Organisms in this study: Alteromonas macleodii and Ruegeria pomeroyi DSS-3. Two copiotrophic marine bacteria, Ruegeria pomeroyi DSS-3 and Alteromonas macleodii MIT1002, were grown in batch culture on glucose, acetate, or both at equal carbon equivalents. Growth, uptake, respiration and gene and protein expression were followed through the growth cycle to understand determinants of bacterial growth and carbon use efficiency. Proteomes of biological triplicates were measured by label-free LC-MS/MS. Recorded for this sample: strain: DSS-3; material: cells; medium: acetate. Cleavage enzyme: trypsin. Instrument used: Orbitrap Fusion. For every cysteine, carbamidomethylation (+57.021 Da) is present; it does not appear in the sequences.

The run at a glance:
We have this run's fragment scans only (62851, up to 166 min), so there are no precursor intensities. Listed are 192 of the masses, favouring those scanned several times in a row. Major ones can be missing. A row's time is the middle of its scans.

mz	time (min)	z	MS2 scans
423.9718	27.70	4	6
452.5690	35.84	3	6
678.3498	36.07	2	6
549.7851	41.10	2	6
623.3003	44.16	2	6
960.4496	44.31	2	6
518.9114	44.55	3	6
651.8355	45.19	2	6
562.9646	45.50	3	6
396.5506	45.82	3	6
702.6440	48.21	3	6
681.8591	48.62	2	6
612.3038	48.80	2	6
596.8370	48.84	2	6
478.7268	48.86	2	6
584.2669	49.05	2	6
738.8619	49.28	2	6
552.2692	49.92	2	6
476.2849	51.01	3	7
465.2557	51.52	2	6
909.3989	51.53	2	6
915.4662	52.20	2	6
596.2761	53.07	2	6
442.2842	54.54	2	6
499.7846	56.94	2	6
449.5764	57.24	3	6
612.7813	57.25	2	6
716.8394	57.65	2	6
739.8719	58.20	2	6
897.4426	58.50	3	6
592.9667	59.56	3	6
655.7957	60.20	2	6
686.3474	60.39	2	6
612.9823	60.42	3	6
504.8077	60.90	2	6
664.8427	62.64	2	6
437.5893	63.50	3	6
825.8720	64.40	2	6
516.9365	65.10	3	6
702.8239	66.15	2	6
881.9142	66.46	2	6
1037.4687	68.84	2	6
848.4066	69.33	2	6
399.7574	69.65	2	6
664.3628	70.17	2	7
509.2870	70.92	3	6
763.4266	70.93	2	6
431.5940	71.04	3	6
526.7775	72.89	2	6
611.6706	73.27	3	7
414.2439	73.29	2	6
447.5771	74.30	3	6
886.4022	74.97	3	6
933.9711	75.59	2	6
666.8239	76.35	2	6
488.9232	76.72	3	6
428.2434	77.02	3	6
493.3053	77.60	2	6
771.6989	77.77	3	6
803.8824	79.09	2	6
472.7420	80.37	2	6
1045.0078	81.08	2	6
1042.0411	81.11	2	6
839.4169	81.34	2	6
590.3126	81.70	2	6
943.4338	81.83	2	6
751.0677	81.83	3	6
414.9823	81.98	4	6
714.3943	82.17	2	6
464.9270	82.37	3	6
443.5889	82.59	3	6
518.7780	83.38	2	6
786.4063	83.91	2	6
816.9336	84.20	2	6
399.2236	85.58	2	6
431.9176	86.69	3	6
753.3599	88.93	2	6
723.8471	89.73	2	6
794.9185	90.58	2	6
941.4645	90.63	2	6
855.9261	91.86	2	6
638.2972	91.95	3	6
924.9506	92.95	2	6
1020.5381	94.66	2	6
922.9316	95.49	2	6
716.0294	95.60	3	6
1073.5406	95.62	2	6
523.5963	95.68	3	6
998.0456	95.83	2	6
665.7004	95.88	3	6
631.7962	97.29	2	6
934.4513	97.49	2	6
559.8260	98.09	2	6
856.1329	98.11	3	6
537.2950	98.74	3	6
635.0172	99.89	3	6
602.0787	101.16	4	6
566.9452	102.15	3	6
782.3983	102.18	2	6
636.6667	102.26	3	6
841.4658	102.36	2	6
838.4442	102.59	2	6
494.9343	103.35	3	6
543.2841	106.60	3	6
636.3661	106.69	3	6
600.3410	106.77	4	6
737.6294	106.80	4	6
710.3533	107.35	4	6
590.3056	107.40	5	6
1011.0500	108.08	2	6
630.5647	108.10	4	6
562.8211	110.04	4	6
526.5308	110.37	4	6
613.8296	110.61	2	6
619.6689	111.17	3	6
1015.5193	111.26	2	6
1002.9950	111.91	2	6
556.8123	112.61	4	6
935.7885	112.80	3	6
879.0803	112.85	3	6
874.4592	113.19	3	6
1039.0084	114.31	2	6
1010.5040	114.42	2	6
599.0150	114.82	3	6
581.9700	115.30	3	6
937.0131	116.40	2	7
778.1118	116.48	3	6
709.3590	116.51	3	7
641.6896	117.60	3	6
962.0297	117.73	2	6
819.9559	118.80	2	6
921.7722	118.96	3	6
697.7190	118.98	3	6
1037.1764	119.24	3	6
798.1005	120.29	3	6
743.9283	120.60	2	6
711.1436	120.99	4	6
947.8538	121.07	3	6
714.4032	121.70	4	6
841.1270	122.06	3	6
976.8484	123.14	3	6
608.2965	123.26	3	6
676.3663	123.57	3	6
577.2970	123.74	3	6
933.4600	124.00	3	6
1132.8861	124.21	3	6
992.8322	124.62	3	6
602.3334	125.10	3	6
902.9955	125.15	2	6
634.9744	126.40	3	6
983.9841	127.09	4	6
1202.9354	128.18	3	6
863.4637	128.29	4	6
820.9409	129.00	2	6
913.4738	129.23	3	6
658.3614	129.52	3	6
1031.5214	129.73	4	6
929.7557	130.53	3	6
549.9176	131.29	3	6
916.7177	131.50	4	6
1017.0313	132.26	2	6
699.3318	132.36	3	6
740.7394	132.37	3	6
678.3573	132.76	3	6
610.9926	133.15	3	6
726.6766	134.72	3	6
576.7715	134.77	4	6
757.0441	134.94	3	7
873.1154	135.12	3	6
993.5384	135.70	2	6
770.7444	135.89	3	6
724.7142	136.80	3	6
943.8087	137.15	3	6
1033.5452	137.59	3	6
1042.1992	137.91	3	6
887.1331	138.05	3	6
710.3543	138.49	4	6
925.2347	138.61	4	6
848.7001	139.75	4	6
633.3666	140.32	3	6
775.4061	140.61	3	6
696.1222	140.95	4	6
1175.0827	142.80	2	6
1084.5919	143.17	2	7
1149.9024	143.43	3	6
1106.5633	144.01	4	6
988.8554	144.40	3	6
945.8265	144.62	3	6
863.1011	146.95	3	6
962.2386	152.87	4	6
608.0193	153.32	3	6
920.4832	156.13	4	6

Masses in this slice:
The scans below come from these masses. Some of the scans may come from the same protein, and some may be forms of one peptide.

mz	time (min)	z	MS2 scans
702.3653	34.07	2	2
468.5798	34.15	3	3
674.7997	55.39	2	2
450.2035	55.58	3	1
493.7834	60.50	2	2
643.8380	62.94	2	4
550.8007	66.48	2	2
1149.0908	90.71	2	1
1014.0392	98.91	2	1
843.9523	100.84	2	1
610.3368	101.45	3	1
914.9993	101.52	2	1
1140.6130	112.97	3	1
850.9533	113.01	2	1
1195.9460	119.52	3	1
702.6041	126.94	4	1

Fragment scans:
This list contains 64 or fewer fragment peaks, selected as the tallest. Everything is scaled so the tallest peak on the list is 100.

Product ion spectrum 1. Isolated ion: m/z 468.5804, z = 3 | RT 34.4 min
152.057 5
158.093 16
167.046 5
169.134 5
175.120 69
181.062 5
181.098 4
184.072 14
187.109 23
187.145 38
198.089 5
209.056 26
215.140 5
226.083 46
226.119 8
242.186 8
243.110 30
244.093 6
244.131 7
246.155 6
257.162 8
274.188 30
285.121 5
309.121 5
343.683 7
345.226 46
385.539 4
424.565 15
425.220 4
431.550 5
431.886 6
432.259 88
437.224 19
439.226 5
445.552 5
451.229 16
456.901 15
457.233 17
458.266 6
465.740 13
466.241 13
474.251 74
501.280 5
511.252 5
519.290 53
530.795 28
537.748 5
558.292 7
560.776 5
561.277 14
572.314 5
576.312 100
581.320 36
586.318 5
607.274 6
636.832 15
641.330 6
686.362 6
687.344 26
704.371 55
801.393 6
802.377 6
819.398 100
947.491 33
Sequences that fit:
#1 NQTLKDQGSSAVR	very high, 99%
From: Multidrug resistance efflux pump, putative (SPO0645, Q5LVQ5)
Peak annotations: {"576.312": "y6", "819.398": "y8", "432.259": "y4", "474.251": "y9^2", "175.120": "y1", "704.371": "y7", "519.290": "y5", "226.083": "b2-NH3", "345.226": "y3", "187.145": "TL-CO internal", "581.320": "y11^2", "947.491": "y9", "274.188": "y2", "243.110": "b2", "530.795": "y10^2", "687.344": "y7-NH3", "158.093": "y1-NH3", "636.832": "y12-NH3^2", "466.241": "y9-NH3^2 iso1", "465.740": "y9-NH3^2", "242.186": "LK internal", "257.162": "y2-NH3", "343.683": "y7-H2O^2", "244.131": "KD internal", "802.377": "y8-NH3", "686.362": "y7-H2O", "244.093": "DQ internal", "458.266": "TLKD internal", "801.393": "y8-H2O", "572.314": "y11-H2O^2", "439.226": "b4-H2O", "215.140": "TL internal", "501.280": "y5-H2O"}

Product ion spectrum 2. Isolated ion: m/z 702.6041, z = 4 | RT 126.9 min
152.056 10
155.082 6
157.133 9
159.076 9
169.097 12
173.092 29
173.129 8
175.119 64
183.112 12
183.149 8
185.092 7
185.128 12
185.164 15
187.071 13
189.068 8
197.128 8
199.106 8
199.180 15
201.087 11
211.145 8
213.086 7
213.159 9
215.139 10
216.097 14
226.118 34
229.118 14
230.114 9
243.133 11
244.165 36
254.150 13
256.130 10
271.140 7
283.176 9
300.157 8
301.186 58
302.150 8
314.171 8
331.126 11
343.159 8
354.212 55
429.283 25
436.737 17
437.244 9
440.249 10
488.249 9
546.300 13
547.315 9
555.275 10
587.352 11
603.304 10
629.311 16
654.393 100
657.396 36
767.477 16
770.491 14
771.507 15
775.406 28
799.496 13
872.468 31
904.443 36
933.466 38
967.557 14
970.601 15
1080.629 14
Sequences that fit: unknown

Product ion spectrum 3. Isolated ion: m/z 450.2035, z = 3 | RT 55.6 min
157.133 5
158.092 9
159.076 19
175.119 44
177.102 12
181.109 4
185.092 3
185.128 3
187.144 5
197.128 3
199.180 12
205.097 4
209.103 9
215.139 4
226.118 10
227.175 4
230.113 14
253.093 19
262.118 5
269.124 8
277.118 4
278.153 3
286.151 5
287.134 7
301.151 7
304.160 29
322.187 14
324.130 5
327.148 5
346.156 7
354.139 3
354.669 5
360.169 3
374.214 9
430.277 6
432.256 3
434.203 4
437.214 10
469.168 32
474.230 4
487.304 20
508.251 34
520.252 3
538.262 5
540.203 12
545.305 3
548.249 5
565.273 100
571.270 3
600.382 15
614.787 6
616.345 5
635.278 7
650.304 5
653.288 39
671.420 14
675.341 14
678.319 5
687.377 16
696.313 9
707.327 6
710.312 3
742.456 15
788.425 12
Sequences that fit:
#1 LAHDTDMGGFER	very high, 99%
From: Multidrug resistance efflux pump, putative (SPO0645, Q5LVQ5)
Peak annotations: {"565.273": "y5", "175.119": "y1", "653.288": "b6", "508.251": "y4", "469.168": "HDTD internal", "304.160": "y2", "253.093": "HD internal", "322.187": "b3", "177.102": "GF-CO internal", "226.118": "y3^2", "437.214": "b4", "696.313": "y6", "209.103": "AH internal", "158.092": "y1-NH3", "635.278": "b6-H2O", "287.134": "y2-NH3", "548.249": "y5-NH3", "538.262": "b5", "324.130": "AHD internal", "327.148": "b6^2", "286.151": "y2-H2O", "157.133": "a2", "262.118": "GGF internal", "205.097": "GF internal", "277.118": "FE internal", "181.109": "AH-CO internal", "434.203": "y3-NH3", "520.252": "b5-H2O", "354.139": "HDT internal", "185.128": "b2"}

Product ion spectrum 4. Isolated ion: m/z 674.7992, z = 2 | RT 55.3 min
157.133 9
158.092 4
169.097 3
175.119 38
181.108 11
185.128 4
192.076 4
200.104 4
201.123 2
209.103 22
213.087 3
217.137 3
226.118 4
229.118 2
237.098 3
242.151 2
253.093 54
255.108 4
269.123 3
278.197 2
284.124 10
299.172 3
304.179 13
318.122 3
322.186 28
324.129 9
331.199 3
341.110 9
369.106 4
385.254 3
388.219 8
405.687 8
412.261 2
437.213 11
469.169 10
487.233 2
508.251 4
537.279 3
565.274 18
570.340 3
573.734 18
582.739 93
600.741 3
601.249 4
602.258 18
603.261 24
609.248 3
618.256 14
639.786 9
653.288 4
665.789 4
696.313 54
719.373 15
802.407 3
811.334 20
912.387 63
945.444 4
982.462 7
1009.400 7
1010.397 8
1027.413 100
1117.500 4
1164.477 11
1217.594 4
The same neutral mass as scan 3, at another charge and at about the same time. Recurring here: that scan's b2, b3, b4, b6, y1, y4, y5 and y6.
Sequences that fit:
#1 LAHDTDMGGFER	very high, 99%
From: Multidrug resistance efflux pump, putative (SPO0645, Q5LVQ5)
Peak annotations: {"1027.413": "y9", "582.739": "y10^2", "912.387": "y8", "253.093": "HD internal", "696.313": "y6", "175.119": "y1", "322.186": "b3", "209.103": "AH internal", "811.334": "y7", "573.734": "y10-H2O^2", "565.274": "y5", "618.256": "y11^2", "304.179": "b3-H2O", "1164.477": "y10", "181.108": "AH-CO internal", "437.213": "b4", "469.169": "HDTD internal", "324.129": "AHD internal", "157.133": "a2", "1010.397": "y9-H2O iso1", "1009.400": "y9-H2O", "158.092": "y1-NH3", "665.789": "precursor-H2O^2", "185.128": "b2", "653.288": "b6", "508.251": "y4", "609.248": "y11-H2O^2"}

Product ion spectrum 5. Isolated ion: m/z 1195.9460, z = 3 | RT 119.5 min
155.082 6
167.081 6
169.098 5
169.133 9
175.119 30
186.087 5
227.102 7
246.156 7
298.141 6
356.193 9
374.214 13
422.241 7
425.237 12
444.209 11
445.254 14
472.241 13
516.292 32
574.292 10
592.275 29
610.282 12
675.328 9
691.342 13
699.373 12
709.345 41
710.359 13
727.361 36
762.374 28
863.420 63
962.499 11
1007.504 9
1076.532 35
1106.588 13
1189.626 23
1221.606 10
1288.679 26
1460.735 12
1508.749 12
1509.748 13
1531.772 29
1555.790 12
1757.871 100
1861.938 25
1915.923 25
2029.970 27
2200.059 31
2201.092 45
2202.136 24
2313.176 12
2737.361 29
Sequences that fit:
#1 ARLHGHLQLVGTPDYGLPDCPPGHYRSVFVAR	low, 60%
From: Uncharacterized protein (SPO1308, Q5LTV4), if the peptide is right
Peak annotations: {"1757.871": "y15", "2201.092": "b20", "175.119": "y1", "1288.679": "y11", "246.156": "y2"}

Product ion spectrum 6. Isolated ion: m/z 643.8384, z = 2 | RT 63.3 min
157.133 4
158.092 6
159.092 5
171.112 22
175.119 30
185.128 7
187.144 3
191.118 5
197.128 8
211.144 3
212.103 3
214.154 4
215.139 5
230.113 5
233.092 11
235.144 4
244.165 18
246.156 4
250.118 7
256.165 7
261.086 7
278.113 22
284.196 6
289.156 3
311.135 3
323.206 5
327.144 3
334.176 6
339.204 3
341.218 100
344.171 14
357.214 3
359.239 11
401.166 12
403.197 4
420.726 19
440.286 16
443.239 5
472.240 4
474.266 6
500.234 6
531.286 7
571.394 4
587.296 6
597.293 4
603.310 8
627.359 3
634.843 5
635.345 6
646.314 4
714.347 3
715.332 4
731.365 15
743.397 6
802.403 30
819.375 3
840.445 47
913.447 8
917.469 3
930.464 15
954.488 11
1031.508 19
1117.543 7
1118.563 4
Sequences that fit:
#1 AALTQAQEDLAR	very high, 99%
From: Multidrug resistance efflux pump, putative (SPO0645, Q5LVQ5)
Peak annotations: {"802.403": "y7", "175.119": "y1", "1031.508": "y9", "930.464": "y8", "731.365": "y6", "359.239": "y3", "603.310": "y5", "256.165": "b3", "158.092": "y1-NH3", "474.266": "y4", "246.156": "y2", "357.214": "b4", "339.204": "b4-H2O", "714.347": "y6-NH3"}
Looks chimeric with: AVYNPTSDVPPK, 2+, precursor 644.33. Ions: b2 171.112, y2 244.165, b3 334.176, y3 341.218, y4 440.286, b6 646.314, y7 743.397, y8 840.445, y9 954.488

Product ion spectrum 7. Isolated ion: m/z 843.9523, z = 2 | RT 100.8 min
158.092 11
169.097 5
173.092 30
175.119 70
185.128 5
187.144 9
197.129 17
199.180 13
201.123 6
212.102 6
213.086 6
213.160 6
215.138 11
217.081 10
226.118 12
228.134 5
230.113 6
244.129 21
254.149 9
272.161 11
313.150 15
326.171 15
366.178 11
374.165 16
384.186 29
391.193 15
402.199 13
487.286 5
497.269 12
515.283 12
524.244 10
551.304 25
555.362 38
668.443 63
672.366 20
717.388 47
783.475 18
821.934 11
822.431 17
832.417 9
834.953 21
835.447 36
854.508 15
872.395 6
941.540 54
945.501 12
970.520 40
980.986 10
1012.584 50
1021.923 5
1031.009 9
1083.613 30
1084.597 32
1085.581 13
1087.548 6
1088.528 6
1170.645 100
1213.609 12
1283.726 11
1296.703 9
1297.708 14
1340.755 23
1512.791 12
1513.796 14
Sequences that fit:
#1 LTEIERLDNLVSER	very high, 99%
From: Multidrug resistance efflux pump, putative (SPO0645, Q5LVQ5)
Peak annotations: {"175.119": "y1", "717.388": "y6", "970.520": "b8", "835.447": "precursor-NH3^2", "551.304": "y9^2", "834.953": "precursor-H2O^2", "672.366": "y11^2", "197.129": "b2-H2O", "374.165": "y3-NH3", "391.193": "y3", "326.171": "b3-H2O", "1513.796": "b13 iso1", "945.501": "y8", "1213.609": "y10-NH3", "1512.791": "b13", "215.138": "b2", "158.092": "y1-NH3", "187.144": "a2", "832.417": "y7"}
Looks chimeric with: TAATGISAASADLPALVR, 2+, precursor 842.97. Ions: b2 173.092, b3 244.129, b5 402.199, b6 515.283, y5 555.362, y6 668.443, y7 783.475, y8 854.508, y9 941.540, y10 1012.584, y11 1083.613, y12 1170.645, y13 1283.726, y14 1340.755

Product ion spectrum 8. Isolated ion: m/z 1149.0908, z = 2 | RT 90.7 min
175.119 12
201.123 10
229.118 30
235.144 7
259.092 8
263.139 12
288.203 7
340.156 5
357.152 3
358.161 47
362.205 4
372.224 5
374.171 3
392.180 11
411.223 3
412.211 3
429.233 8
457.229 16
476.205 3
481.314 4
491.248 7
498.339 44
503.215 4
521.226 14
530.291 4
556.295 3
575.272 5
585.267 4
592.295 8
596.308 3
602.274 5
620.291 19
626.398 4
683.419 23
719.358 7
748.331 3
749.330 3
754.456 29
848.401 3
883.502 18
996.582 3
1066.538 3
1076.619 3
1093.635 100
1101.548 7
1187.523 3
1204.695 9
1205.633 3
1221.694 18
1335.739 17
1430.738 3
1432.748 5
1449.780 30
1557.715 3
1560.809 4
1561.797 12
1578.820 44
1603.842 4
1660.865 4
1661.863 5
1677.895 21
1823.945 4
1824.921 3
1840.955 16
Sequences that fit:
#1 VEEVYVENNQPIEAGQPILR	very high, 99%
From: Multidrug resistance efflux pump, putative (SPO0645, Q5LVQ5)
Peak annotations: {"1093.635": "y10", "358.161": "b3", "498.339": "y4", "1578.820": "y14", "1449.780": "y13", "229.118": "b2", "754.456": "y7", "683.419": "y6", "1677.895": "y15", "620.291": "b5", "1221.694": "y11", "883.502": "y8", "1335.739": "y12", "457.229": "b4", "1840.955": "y16", "521.226": "EEVY internal", "263.139": "VY internal", "1561.797": "y14-NH3", "175.119": "y1", "392.180": "EVY internal", "201.123": "a2", "592.295": "a5", "429.233": "a4", "259.092": "EE internal", "235.144": "VY-CO internal", "491.248": "EVYV internal", "288.203": "y2", "719.358": "b6", "1432.748": "y13-NH3", "1661.863": "y15-NH3 iso1", "362.205": "VYV internal", "1560.809": "y14-H2O", "626.398": "y5", "481.314": "y4-NH3", "1660.865": "y15-NH3", "1187.523": "b10-NH3", "374.171": "EVY-H2O internal", "848.401": "b7", "996.582": "y9", "357.152": "NNQ internal", "411.223": "PIEA internal"}

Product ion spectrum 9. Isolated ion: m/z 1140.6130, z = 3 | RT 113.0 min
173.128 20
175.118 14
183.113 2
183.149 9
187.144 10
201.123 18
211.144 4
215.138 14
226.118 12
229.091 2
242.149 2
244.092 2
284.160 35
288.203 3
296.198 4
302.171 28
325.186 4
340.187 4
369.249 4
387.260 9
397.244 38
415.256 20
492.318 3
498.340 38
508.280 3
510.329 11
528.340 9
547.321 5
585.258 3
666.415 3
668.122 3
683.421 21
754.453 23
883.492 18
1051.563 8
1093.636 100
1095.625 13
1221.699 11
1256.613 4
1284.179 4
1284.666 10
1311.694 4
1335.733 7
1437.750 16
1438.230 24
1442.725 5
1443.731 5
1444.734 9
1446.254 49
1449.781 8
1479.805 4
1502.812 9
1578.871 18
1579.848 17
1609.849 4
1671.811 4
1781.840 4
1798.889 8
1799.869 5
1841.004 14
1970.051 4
Sequences that fit:
#1 TVTILPQVGGRVEEVYVENNQPIEAGQPILR isolated at M+1	very high, 99%
From: Multidrug resistance efflux pump, putative (SPO0645, Q5LVQ5)
Peak annotations: {"1093.636": "y10", "1446.254": "y26^2", "498.340": "y4", "397.244": "b4-H2O", "284.160": "b3-H2O", "302.171": "b3", "754.453": "y7", "683.421": "y6", "173.128": "a2", "415.256": "b4", "883.492": "y8", "201.123": "b2", "1578.871": "b15", "1437.750": "y26-NH3^2", "175.118": "y1", "1841.004": "b17", "215.138": "TI internal", "226.118": "PQ internal", "1221.699": "y11", "510.329": "b5-H2O", "187.144": "TI-CO internal", "183.149": "LP-CO internal", "387.260": "a4", "1502.812": "y27^2", "528.340": "b5", "1449.781": "y13", "1335.733": "y12", "547.321": "y10^2", "1479.805": "b14", "340.187": "PIE internal", "1609.849": "y29^2", "1970.051": "b18", "211.144": "LP internal", "325.186": "PQV internal", "1284.179": "y23^2", "288.203": "y2", "244.092": "EN internal", "229.091": "NN internal", "183.113": "b2-H2O"}

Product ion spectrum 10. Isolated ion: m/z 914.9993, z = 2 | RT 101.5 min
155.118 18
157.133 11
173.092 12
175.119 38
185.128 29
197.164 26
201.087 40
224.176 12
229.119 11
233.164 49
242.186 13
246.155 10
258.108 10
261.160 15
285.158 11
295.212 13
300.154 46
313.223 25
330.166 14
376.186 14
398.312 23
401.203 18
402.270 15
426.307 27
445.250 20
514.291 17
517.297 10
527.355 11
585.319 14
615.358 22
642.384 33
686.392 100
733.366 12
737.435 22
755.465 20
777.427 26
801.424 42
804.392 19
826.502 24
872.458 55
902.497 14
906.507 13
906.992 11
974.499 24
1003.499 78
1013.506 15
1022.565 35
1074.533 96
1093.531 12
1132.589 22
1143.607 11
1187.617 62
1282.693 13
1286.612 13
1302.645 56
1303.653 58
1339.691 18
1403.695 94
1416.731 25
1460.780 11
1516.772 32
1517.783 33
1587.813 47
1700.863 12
Sequences that fit:
#1 KLALTDLAMADAGIAQAR	very high, 99%
From: Multidrug resistance efflux pump, putative (SPO0645, Q5LVQ5)
Peak annotations: {"686.392": "y7", "1074.533": "y11", "1403.695": "y14", "1003.499": "y10", "1187.617": "y12", "1303.653": "y13 iso1", "1302.645": "y13", "872.458": "y9", "1587.813": "y16", "300.154": "DLA internal", "801.424": "y8", "175.119": "y1", "642.384": "b6", "1517.783": "y15 iso1", "1516.772": "y15", "185.128": "LA internal", "426.307": "b4", "313.223": "b3", "826.502": "b8", "398.312": "a4", "615.358": "y6", "755.465": "b7", "445.250": "y4", "401.203": "ALTD internal", "330.166": "LTD internal", "242.186": "b2", "295.212": "b3-H2O", "224.176": "b2-H2O", "229.119": "DL internal", "527.355": "b5", "157.133": "LA-CO internal", "1143.607": "b11", "258.108": "ADA internal", "246.155": "y2"}

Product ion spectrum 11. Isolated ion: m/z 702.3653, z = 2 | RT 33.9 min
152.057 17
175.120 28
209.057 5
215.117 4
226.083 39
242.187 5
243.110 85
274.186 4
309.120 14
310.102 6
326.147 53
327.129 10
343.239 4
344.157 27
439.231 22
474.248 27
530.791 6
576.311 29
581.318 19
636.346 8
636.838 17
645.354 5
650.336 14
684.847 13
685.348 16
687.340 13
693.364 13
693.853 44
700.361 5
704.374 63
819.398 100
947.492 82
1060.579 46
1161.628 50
The same neutral mass as scan 1, in a different charge state and at about the same time. Shared peaks include scan 1's y2, y6, y7, y8, y9, y9^2, y10^2 and y11^2.
Sequences that fit:
#1 NQTLKDQGSSAVR	very high, 99%
From: Multidrug resistance efflux pump, putative (SPO0645, Q5LVQ5)
Peak annotations: {"819.398": "y8", "243.110": "b2", "947.492": "y9", "704.374": "y7", "326.147": "b3-H2O", "1161.628": "y11", "1060.579": "y10", "693.853": "precursor-NH3^2", "226.083": "b2-NH3", "576.311": "y6", "175.120": "y1", "474.248": "y9^2", "344.157": "b3", "439.231": "b4-H2O", "581.318": "y11^2", "636.838": "y12-NH3^2", "693.364": "precursor-H2O^2", "687.340": "y7-NH3", "327.129": "b3-NH3", "636.346": "y12-H2O^2", "530.791": "y10^2", "700.361": "b6", "645.354": "y12^2", "242.187": "LK internal", "215.117": "a2", "274.186": "y2"}

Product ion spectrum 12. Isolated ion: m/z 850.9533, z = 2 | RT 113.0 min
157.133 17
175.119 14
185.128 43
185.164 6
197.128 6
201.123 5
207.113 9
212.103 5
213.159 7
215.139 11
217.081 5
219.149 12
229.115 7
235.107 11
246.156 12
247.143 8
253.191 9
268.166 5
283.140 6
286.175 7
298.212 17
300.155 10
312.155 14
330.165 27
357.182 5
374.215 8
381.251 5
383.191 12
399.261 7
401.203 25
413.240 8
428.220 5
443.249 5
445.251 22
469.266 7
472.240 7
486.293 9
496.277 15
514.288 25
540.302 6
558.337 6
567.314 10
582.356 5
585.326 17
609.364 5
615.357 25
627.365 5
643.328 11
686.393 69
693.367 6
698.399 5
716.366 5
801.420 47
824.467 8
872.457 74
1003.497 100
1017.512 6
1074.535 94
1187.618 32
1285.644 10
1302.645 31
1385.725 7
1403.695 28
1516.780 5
Compared with scan 10, this peptide measures about 128.09 Da lighter. The peaks in common include that scan's y8, y9, y10, y11, y12, y13, y14 and y15. Shifted by that mass: scan 10's b3 to 185.128 (b2 here), b4 to 298.212 (b3 here), b5 to 399.261 (b4 here), b6 to 514.288 (b5 here), b7 to 627.365 (b6 here).
Sequences that fit:
#1 LALTDLAMADAGIAQAR	very high, 99%
From: Multidrug resistance efflux pump, putative (SPO0645, Q5LVQ5)
Peak annotations: {"1003.497": "y10", "1074.535": "y11", "872.457": "y9", "686.393": "y7", "801.420": "y8", "185.128": "b2", "1187.618": "y12", "1302.645": "y13", "1403.695": "y14", "330.165": "LTD internal", "615.357": "y6", "401.203": "ALTD internal", "514.288": "b5", "445.251": "y4", "298.212": "b3", "157.133": "a2", "496.277": "b5-H2O", "175.119": "y1", "312.155": "LTD-H2O internal", "246.156": "y2", "215.139": "LT internal", "300.155": "DLA internal", "486.293": "a5", "374.215": "y3", "286.175": "ALT internal", "399.261": "b4", "558.337": "y5", "197.128": "LT-H2O internal", "609.364": "b6-H2O", "217.081": "TD internal", "443.249": "LTDL internal", "1516.780": "y15", "268.166": "ALT-H2O internal", "428.220": "y4-NH3", "381.251": "b4-H2O", "627.365": "b6"}

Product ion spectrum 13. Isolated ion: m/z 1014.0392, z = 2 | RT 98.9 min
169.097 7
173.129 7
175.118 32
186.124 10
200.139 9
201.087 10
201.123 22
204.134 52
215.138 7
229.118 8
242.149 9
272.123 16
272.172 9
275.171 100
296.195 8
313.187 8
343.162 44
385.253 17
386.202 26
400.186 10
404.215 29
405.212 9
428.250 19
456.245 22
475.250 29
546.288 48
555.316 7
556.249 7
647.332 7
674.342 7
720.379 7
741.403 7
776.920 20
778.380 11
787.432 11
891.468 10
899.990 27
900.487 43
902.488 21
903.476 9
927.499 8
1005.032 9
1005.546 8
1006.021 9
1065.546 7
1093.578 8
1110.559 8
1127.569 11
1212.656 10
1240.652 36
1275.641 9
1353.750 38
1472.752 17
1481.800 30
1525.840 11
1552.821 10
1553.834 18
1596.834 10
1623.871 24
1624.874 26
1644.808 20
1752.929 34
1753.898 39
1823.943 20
Sequences that fit:
#1 LDNLVSEREALLQAAEAGK	very high, 99%
From: Multidrug resistance efflux pump, putative (SPO0645, Q5LVQ5)
Peak annotations: {"275.171": "y3", "204.134": "y2", "546.288": "y6", "343.162": "b3", "900.487": "y17^2 iso1", "1353.750": "b12", "1240.652": "b11", "1752.929": "b16", "1481.800": "b13", "404.215": "y4", "475.250": "y5", "899.990": "y17^2", "386.202": "y4-H2O", "1624.874": "b15 iso1", "1623.871": "b15", "456.245": "b4", "201.123": "a2", "776.920": "b14^2", "1823.943": "b17", "428.250": "a4", "1553.834": "y15-H2O", "1472.752": "y14", "272.123": "AAE internal", "1127.569": "b10", "787.432": "y8", "201.087": "EA internal", "1552.821": "b14", "400.186": "QAAE internal", "186.124": "y2-H2O", "891.468": "y17-NH3^2", "1212.656": "a11", "1005.032": "precursor-H2O^2", "242.149": "LQ internal", "903.476": "b17-H2O^2", "229.118": "b2", "927.499": "b8", "313.187": "LQA internal", "674.342": "y7", "741.403": "b13^2", "555.316": "b5"}

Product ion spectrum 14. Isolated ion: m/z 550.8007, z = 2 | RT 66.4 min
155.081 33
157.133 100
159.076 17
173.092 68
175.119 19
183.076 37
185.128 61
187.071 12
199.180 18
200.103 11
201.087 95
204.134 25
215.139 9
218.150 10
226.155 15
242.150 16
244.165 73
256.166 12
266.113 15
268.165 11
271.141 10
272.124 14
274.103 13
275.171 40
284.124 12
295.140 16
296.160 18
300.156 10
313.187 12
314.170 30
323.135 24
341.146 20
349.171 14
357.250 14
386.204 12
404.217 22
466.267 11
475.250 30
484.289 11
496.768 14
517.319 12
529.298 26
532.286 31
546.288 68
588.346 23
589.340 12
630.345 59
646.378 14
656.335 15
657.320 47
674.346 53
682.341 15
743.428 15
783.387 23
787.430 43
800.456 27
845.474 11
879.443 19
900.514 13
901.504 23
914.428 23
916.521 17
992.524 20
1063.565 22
Against scan 13, the neutral mass is about 926.48 Da lighter. Recurring here: scan 13's y2, y3, y4, y5, y6, y7 and y8. Shifted by that mass: that scan's b10 to 201.087 (b2 here), b11 to 314.170 (b3 here).
Sequences that fit:
#1 EALLQAAEAGK	very high, 99%
From: Multidrug resistance efflux pump, putative (SPO0645, Q5LVQ5)
Peak annotations: {"201.087": "b2", "173.092": "a2", "546.288": "y6", "674.346": "y7", "657.320": "y7-NH3", "787.430": "y8", "275.171": "y3", "183.076": "b2-H2O", "314.170": "b3", "475.250": "y5", "204.134": "y2", "404.217": "y4", "296.160": "b3-H2O", "656.335": "y7-H2O", "272.124": "AAE internal", "900.514": "y9", "386.204": "y4-H2O", "313.187": "LQA internal", "271.141": "QAA internal"}
Looks chimeric with: AIMTTDTFAK, 2+, precursor 549.78. Ions: b2 185.128, y2 218.150, y4 466.267, y6 682.341, y7 783.387, y8 914.428

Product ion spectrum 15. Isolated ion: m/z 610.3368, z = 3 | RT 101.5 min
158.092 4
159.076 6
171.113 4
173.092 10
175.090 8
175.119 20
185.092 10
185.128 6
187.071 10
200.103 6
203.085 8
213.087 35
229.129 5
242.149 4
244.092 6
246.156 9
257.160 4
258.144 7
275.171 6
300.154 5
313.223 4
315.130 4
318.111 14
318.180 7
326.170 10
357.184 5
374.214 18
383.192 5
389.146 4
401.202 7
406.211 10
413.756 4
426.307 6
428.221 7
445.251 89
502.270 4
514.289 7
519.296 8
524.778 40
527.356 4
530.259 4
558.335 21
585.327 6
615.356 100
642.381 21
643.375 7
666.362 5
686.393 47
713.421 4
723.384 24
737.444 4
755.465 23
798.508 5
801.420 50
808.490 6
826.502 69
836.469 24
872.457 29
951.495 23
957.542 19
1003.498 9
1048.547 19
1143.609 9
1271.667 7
Same neutral mass as scan 10, at another charge and at about the same time. The peaks in common include that scan's y1, y2, y4, y6, y7, y8, y9 and y10.
Sequences that fit:
#1 KLALTDLAMADAGIAQAR	very high, 99%
From: Multidrug resistance efflux pump, putative (SPO0645, Q5LVQ5)
Peak annotations: {"615.356": "y6", "445.251": "y4", "826.502": "b8", "801.420": "y8", "686.393": "y7", "872.457": "y9", "755.465": "b7", "642.381": "b6", "558.335": "y5", "175.119": "y1", "957.542": "b9", "374.214": "y3", "318.111": "MAD internal", "187.071": "AD internal", "1003.498": "y10", "1143.609": "b11", "246.156": "y2", "203.085": "AM internal", "175.090": "AM-CO internal", "1271.667": "b13", "401.202": "ALTD internal", "428.221": "y4-NH3", "426.307": "b4", "185.128": "LA internal", "244.092": "DAG internal", "808.490": "b8-H2O", "159.076": "AD-CO internal", "200.103": "AQ internal", "798.508": "a8", "357.184": "y3-NH3", "300.154": "DLA internal", "229.129": "y2-NH3", "242.149": "AGI internal", "389.146": "AMAD internal", "313.223": "b3", "158.092": "y1-NH3", "171.113": "GI internal", "527.356": "b5", "413.756": "b8^2", "315.130": "ADAG internal"}
Looks chimeric with: TAPDLGFLMQK, 2+, precursor 610.82. Ions: b2 173.092, y2 275.171, y3 406.211, y4 519.296, y5 666.362, y6 723.384, y7 836.469, y8 951.495, y9 1048.547

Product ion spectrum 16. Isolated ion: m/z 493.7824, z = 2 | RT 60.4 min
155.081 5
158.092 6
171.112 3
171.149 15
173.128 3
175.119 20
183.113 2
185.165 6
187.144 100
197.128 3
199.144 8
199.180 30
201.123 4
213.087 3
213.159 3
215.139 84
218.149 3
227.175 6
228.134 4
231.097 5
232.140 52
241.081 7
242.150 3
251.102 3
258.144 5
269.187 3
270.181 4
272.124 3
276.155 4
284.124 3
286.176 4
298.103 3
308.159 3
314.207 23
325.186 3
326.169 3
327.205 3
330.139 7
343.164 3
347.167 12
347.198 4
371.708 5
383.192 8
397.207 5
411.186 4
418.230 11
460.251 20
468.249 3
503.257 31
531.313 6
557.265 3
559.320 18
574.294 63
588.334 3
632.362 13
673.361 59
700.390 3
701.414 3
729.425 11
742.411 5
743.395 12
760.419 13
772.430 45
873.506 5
Sequences that fit:
#1 TLVVAGVDGR	very high, 99%
From: Multidrug resistance efflux pump, putative (SPO0645, Q5LVQ5)
Peak annotations: {"187.144": "a2", "215.139": "b2", "574.294": "y6", "673.361": "y7", "232.140": "y2", "772.430": "y8", "503.257": "y5", "314.207": "b3", "175.119": "y1", "171.149": "VV-CO internal", "347.167": "y3", "199.144": "VV internal", "330.139": "y3-NH3", "158.092": "y1-NH3", "185.165": "LV-CO internal", "270.181": "VVA internal", "228.134": "VAG internal", "171.112": "VA internal", "213.159": "LV internal", "272.124": "GVD internal", "557.265": "y6-NH3", "327.205": "VVAG internal", "197.128": "b2-H2O"}
Looks chimeric with: LLQTLAAEK, 2+, precursor 493.80. Ions: b2 227.175, y2 276.155, y4 418.230, y5 531.313, y6 632.362, y7 760.419, y8 873.506

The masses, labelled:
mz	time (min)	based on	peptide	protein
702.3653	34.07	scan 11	NQTLKDQGSSAVR	Multidrug resistance efflux pump, putative (Q5LVQ5)
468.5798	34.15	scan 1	NQTLKDQGSSAVR	Multidrug resistance efflux pump, putative (Q5LVQ5)
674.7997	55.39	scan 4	LAHDTDMGGFER	Multidrug resistance efflux pump, putative (Q5LVQ5)
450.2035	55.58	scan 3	LAHDTDMGGFER	Multidrug resistance efflux pump, putative (Q5LVQ5)
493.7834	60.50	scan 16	TLVVAGVDGR	Multidrug resistance efflux pump, putative (Q5LVQ5)
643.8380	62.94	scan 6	AALTQAQEDLAR	Multidrug resistance efflux pump, putative (Q5LVQ5)
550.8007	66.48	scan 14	EALLQAAEAGK	Multidrug resistance efflux pump, putative (Q5LVQ5)
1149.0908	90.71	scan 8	VEEVYVENNQPIEAGQPILR	Multidrug resistance efflux pump, putative (Q5LVQ5)
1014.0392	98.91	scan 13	LDNLVSEREALLQAAEAGK	Multidrug resistance efflux pump, putative (Q5LVQ5)
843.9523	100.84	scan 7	LTEIERLDNLVSER	Multidrug resistance efflux pump, putative (Q5LVQ5)
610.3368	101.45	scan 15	KLALTDLAMADAGIAQAR	Multidrug resistance efflux pump, putative (Q5LVQ5)
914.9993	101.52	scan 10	KLALTDLAMADAGIAQAR	Multidrug resistance efflux pump, putative (Q5LVQ5)
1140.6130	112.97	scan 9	TVTILPQVGGRVEEVYVENNQPIEAGQPILR isolated at M+1	Multidrug resistance efflux pump, putative (Q5LVQ5)
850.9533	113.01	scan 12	LALTDLAMADAGIAQAR	Multidrug resistance efflux pump, putative (Q5LVQ5)
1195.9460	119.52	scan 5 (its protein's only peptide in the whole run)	ARLHGHLQLVGTPDYGLPDCPPGHYRSVFVAR (uncertain)	Uncharacterized protein (Q5LTV4), if the peptide is right (rests on one peptide)
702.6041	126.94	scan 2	unlabelled	-

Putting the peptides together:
- Scans 1, 3, 4, 6, 7, 8, 9, 10, 11, 12, 13, 14, 15 and 16: 11 peptides of Multidrug resistance efflux pump, putative (SPO0645, Q5LVQ5). These scans cover residues 74-104, 129-196, 228-237 and 366-377 of its 412 residues.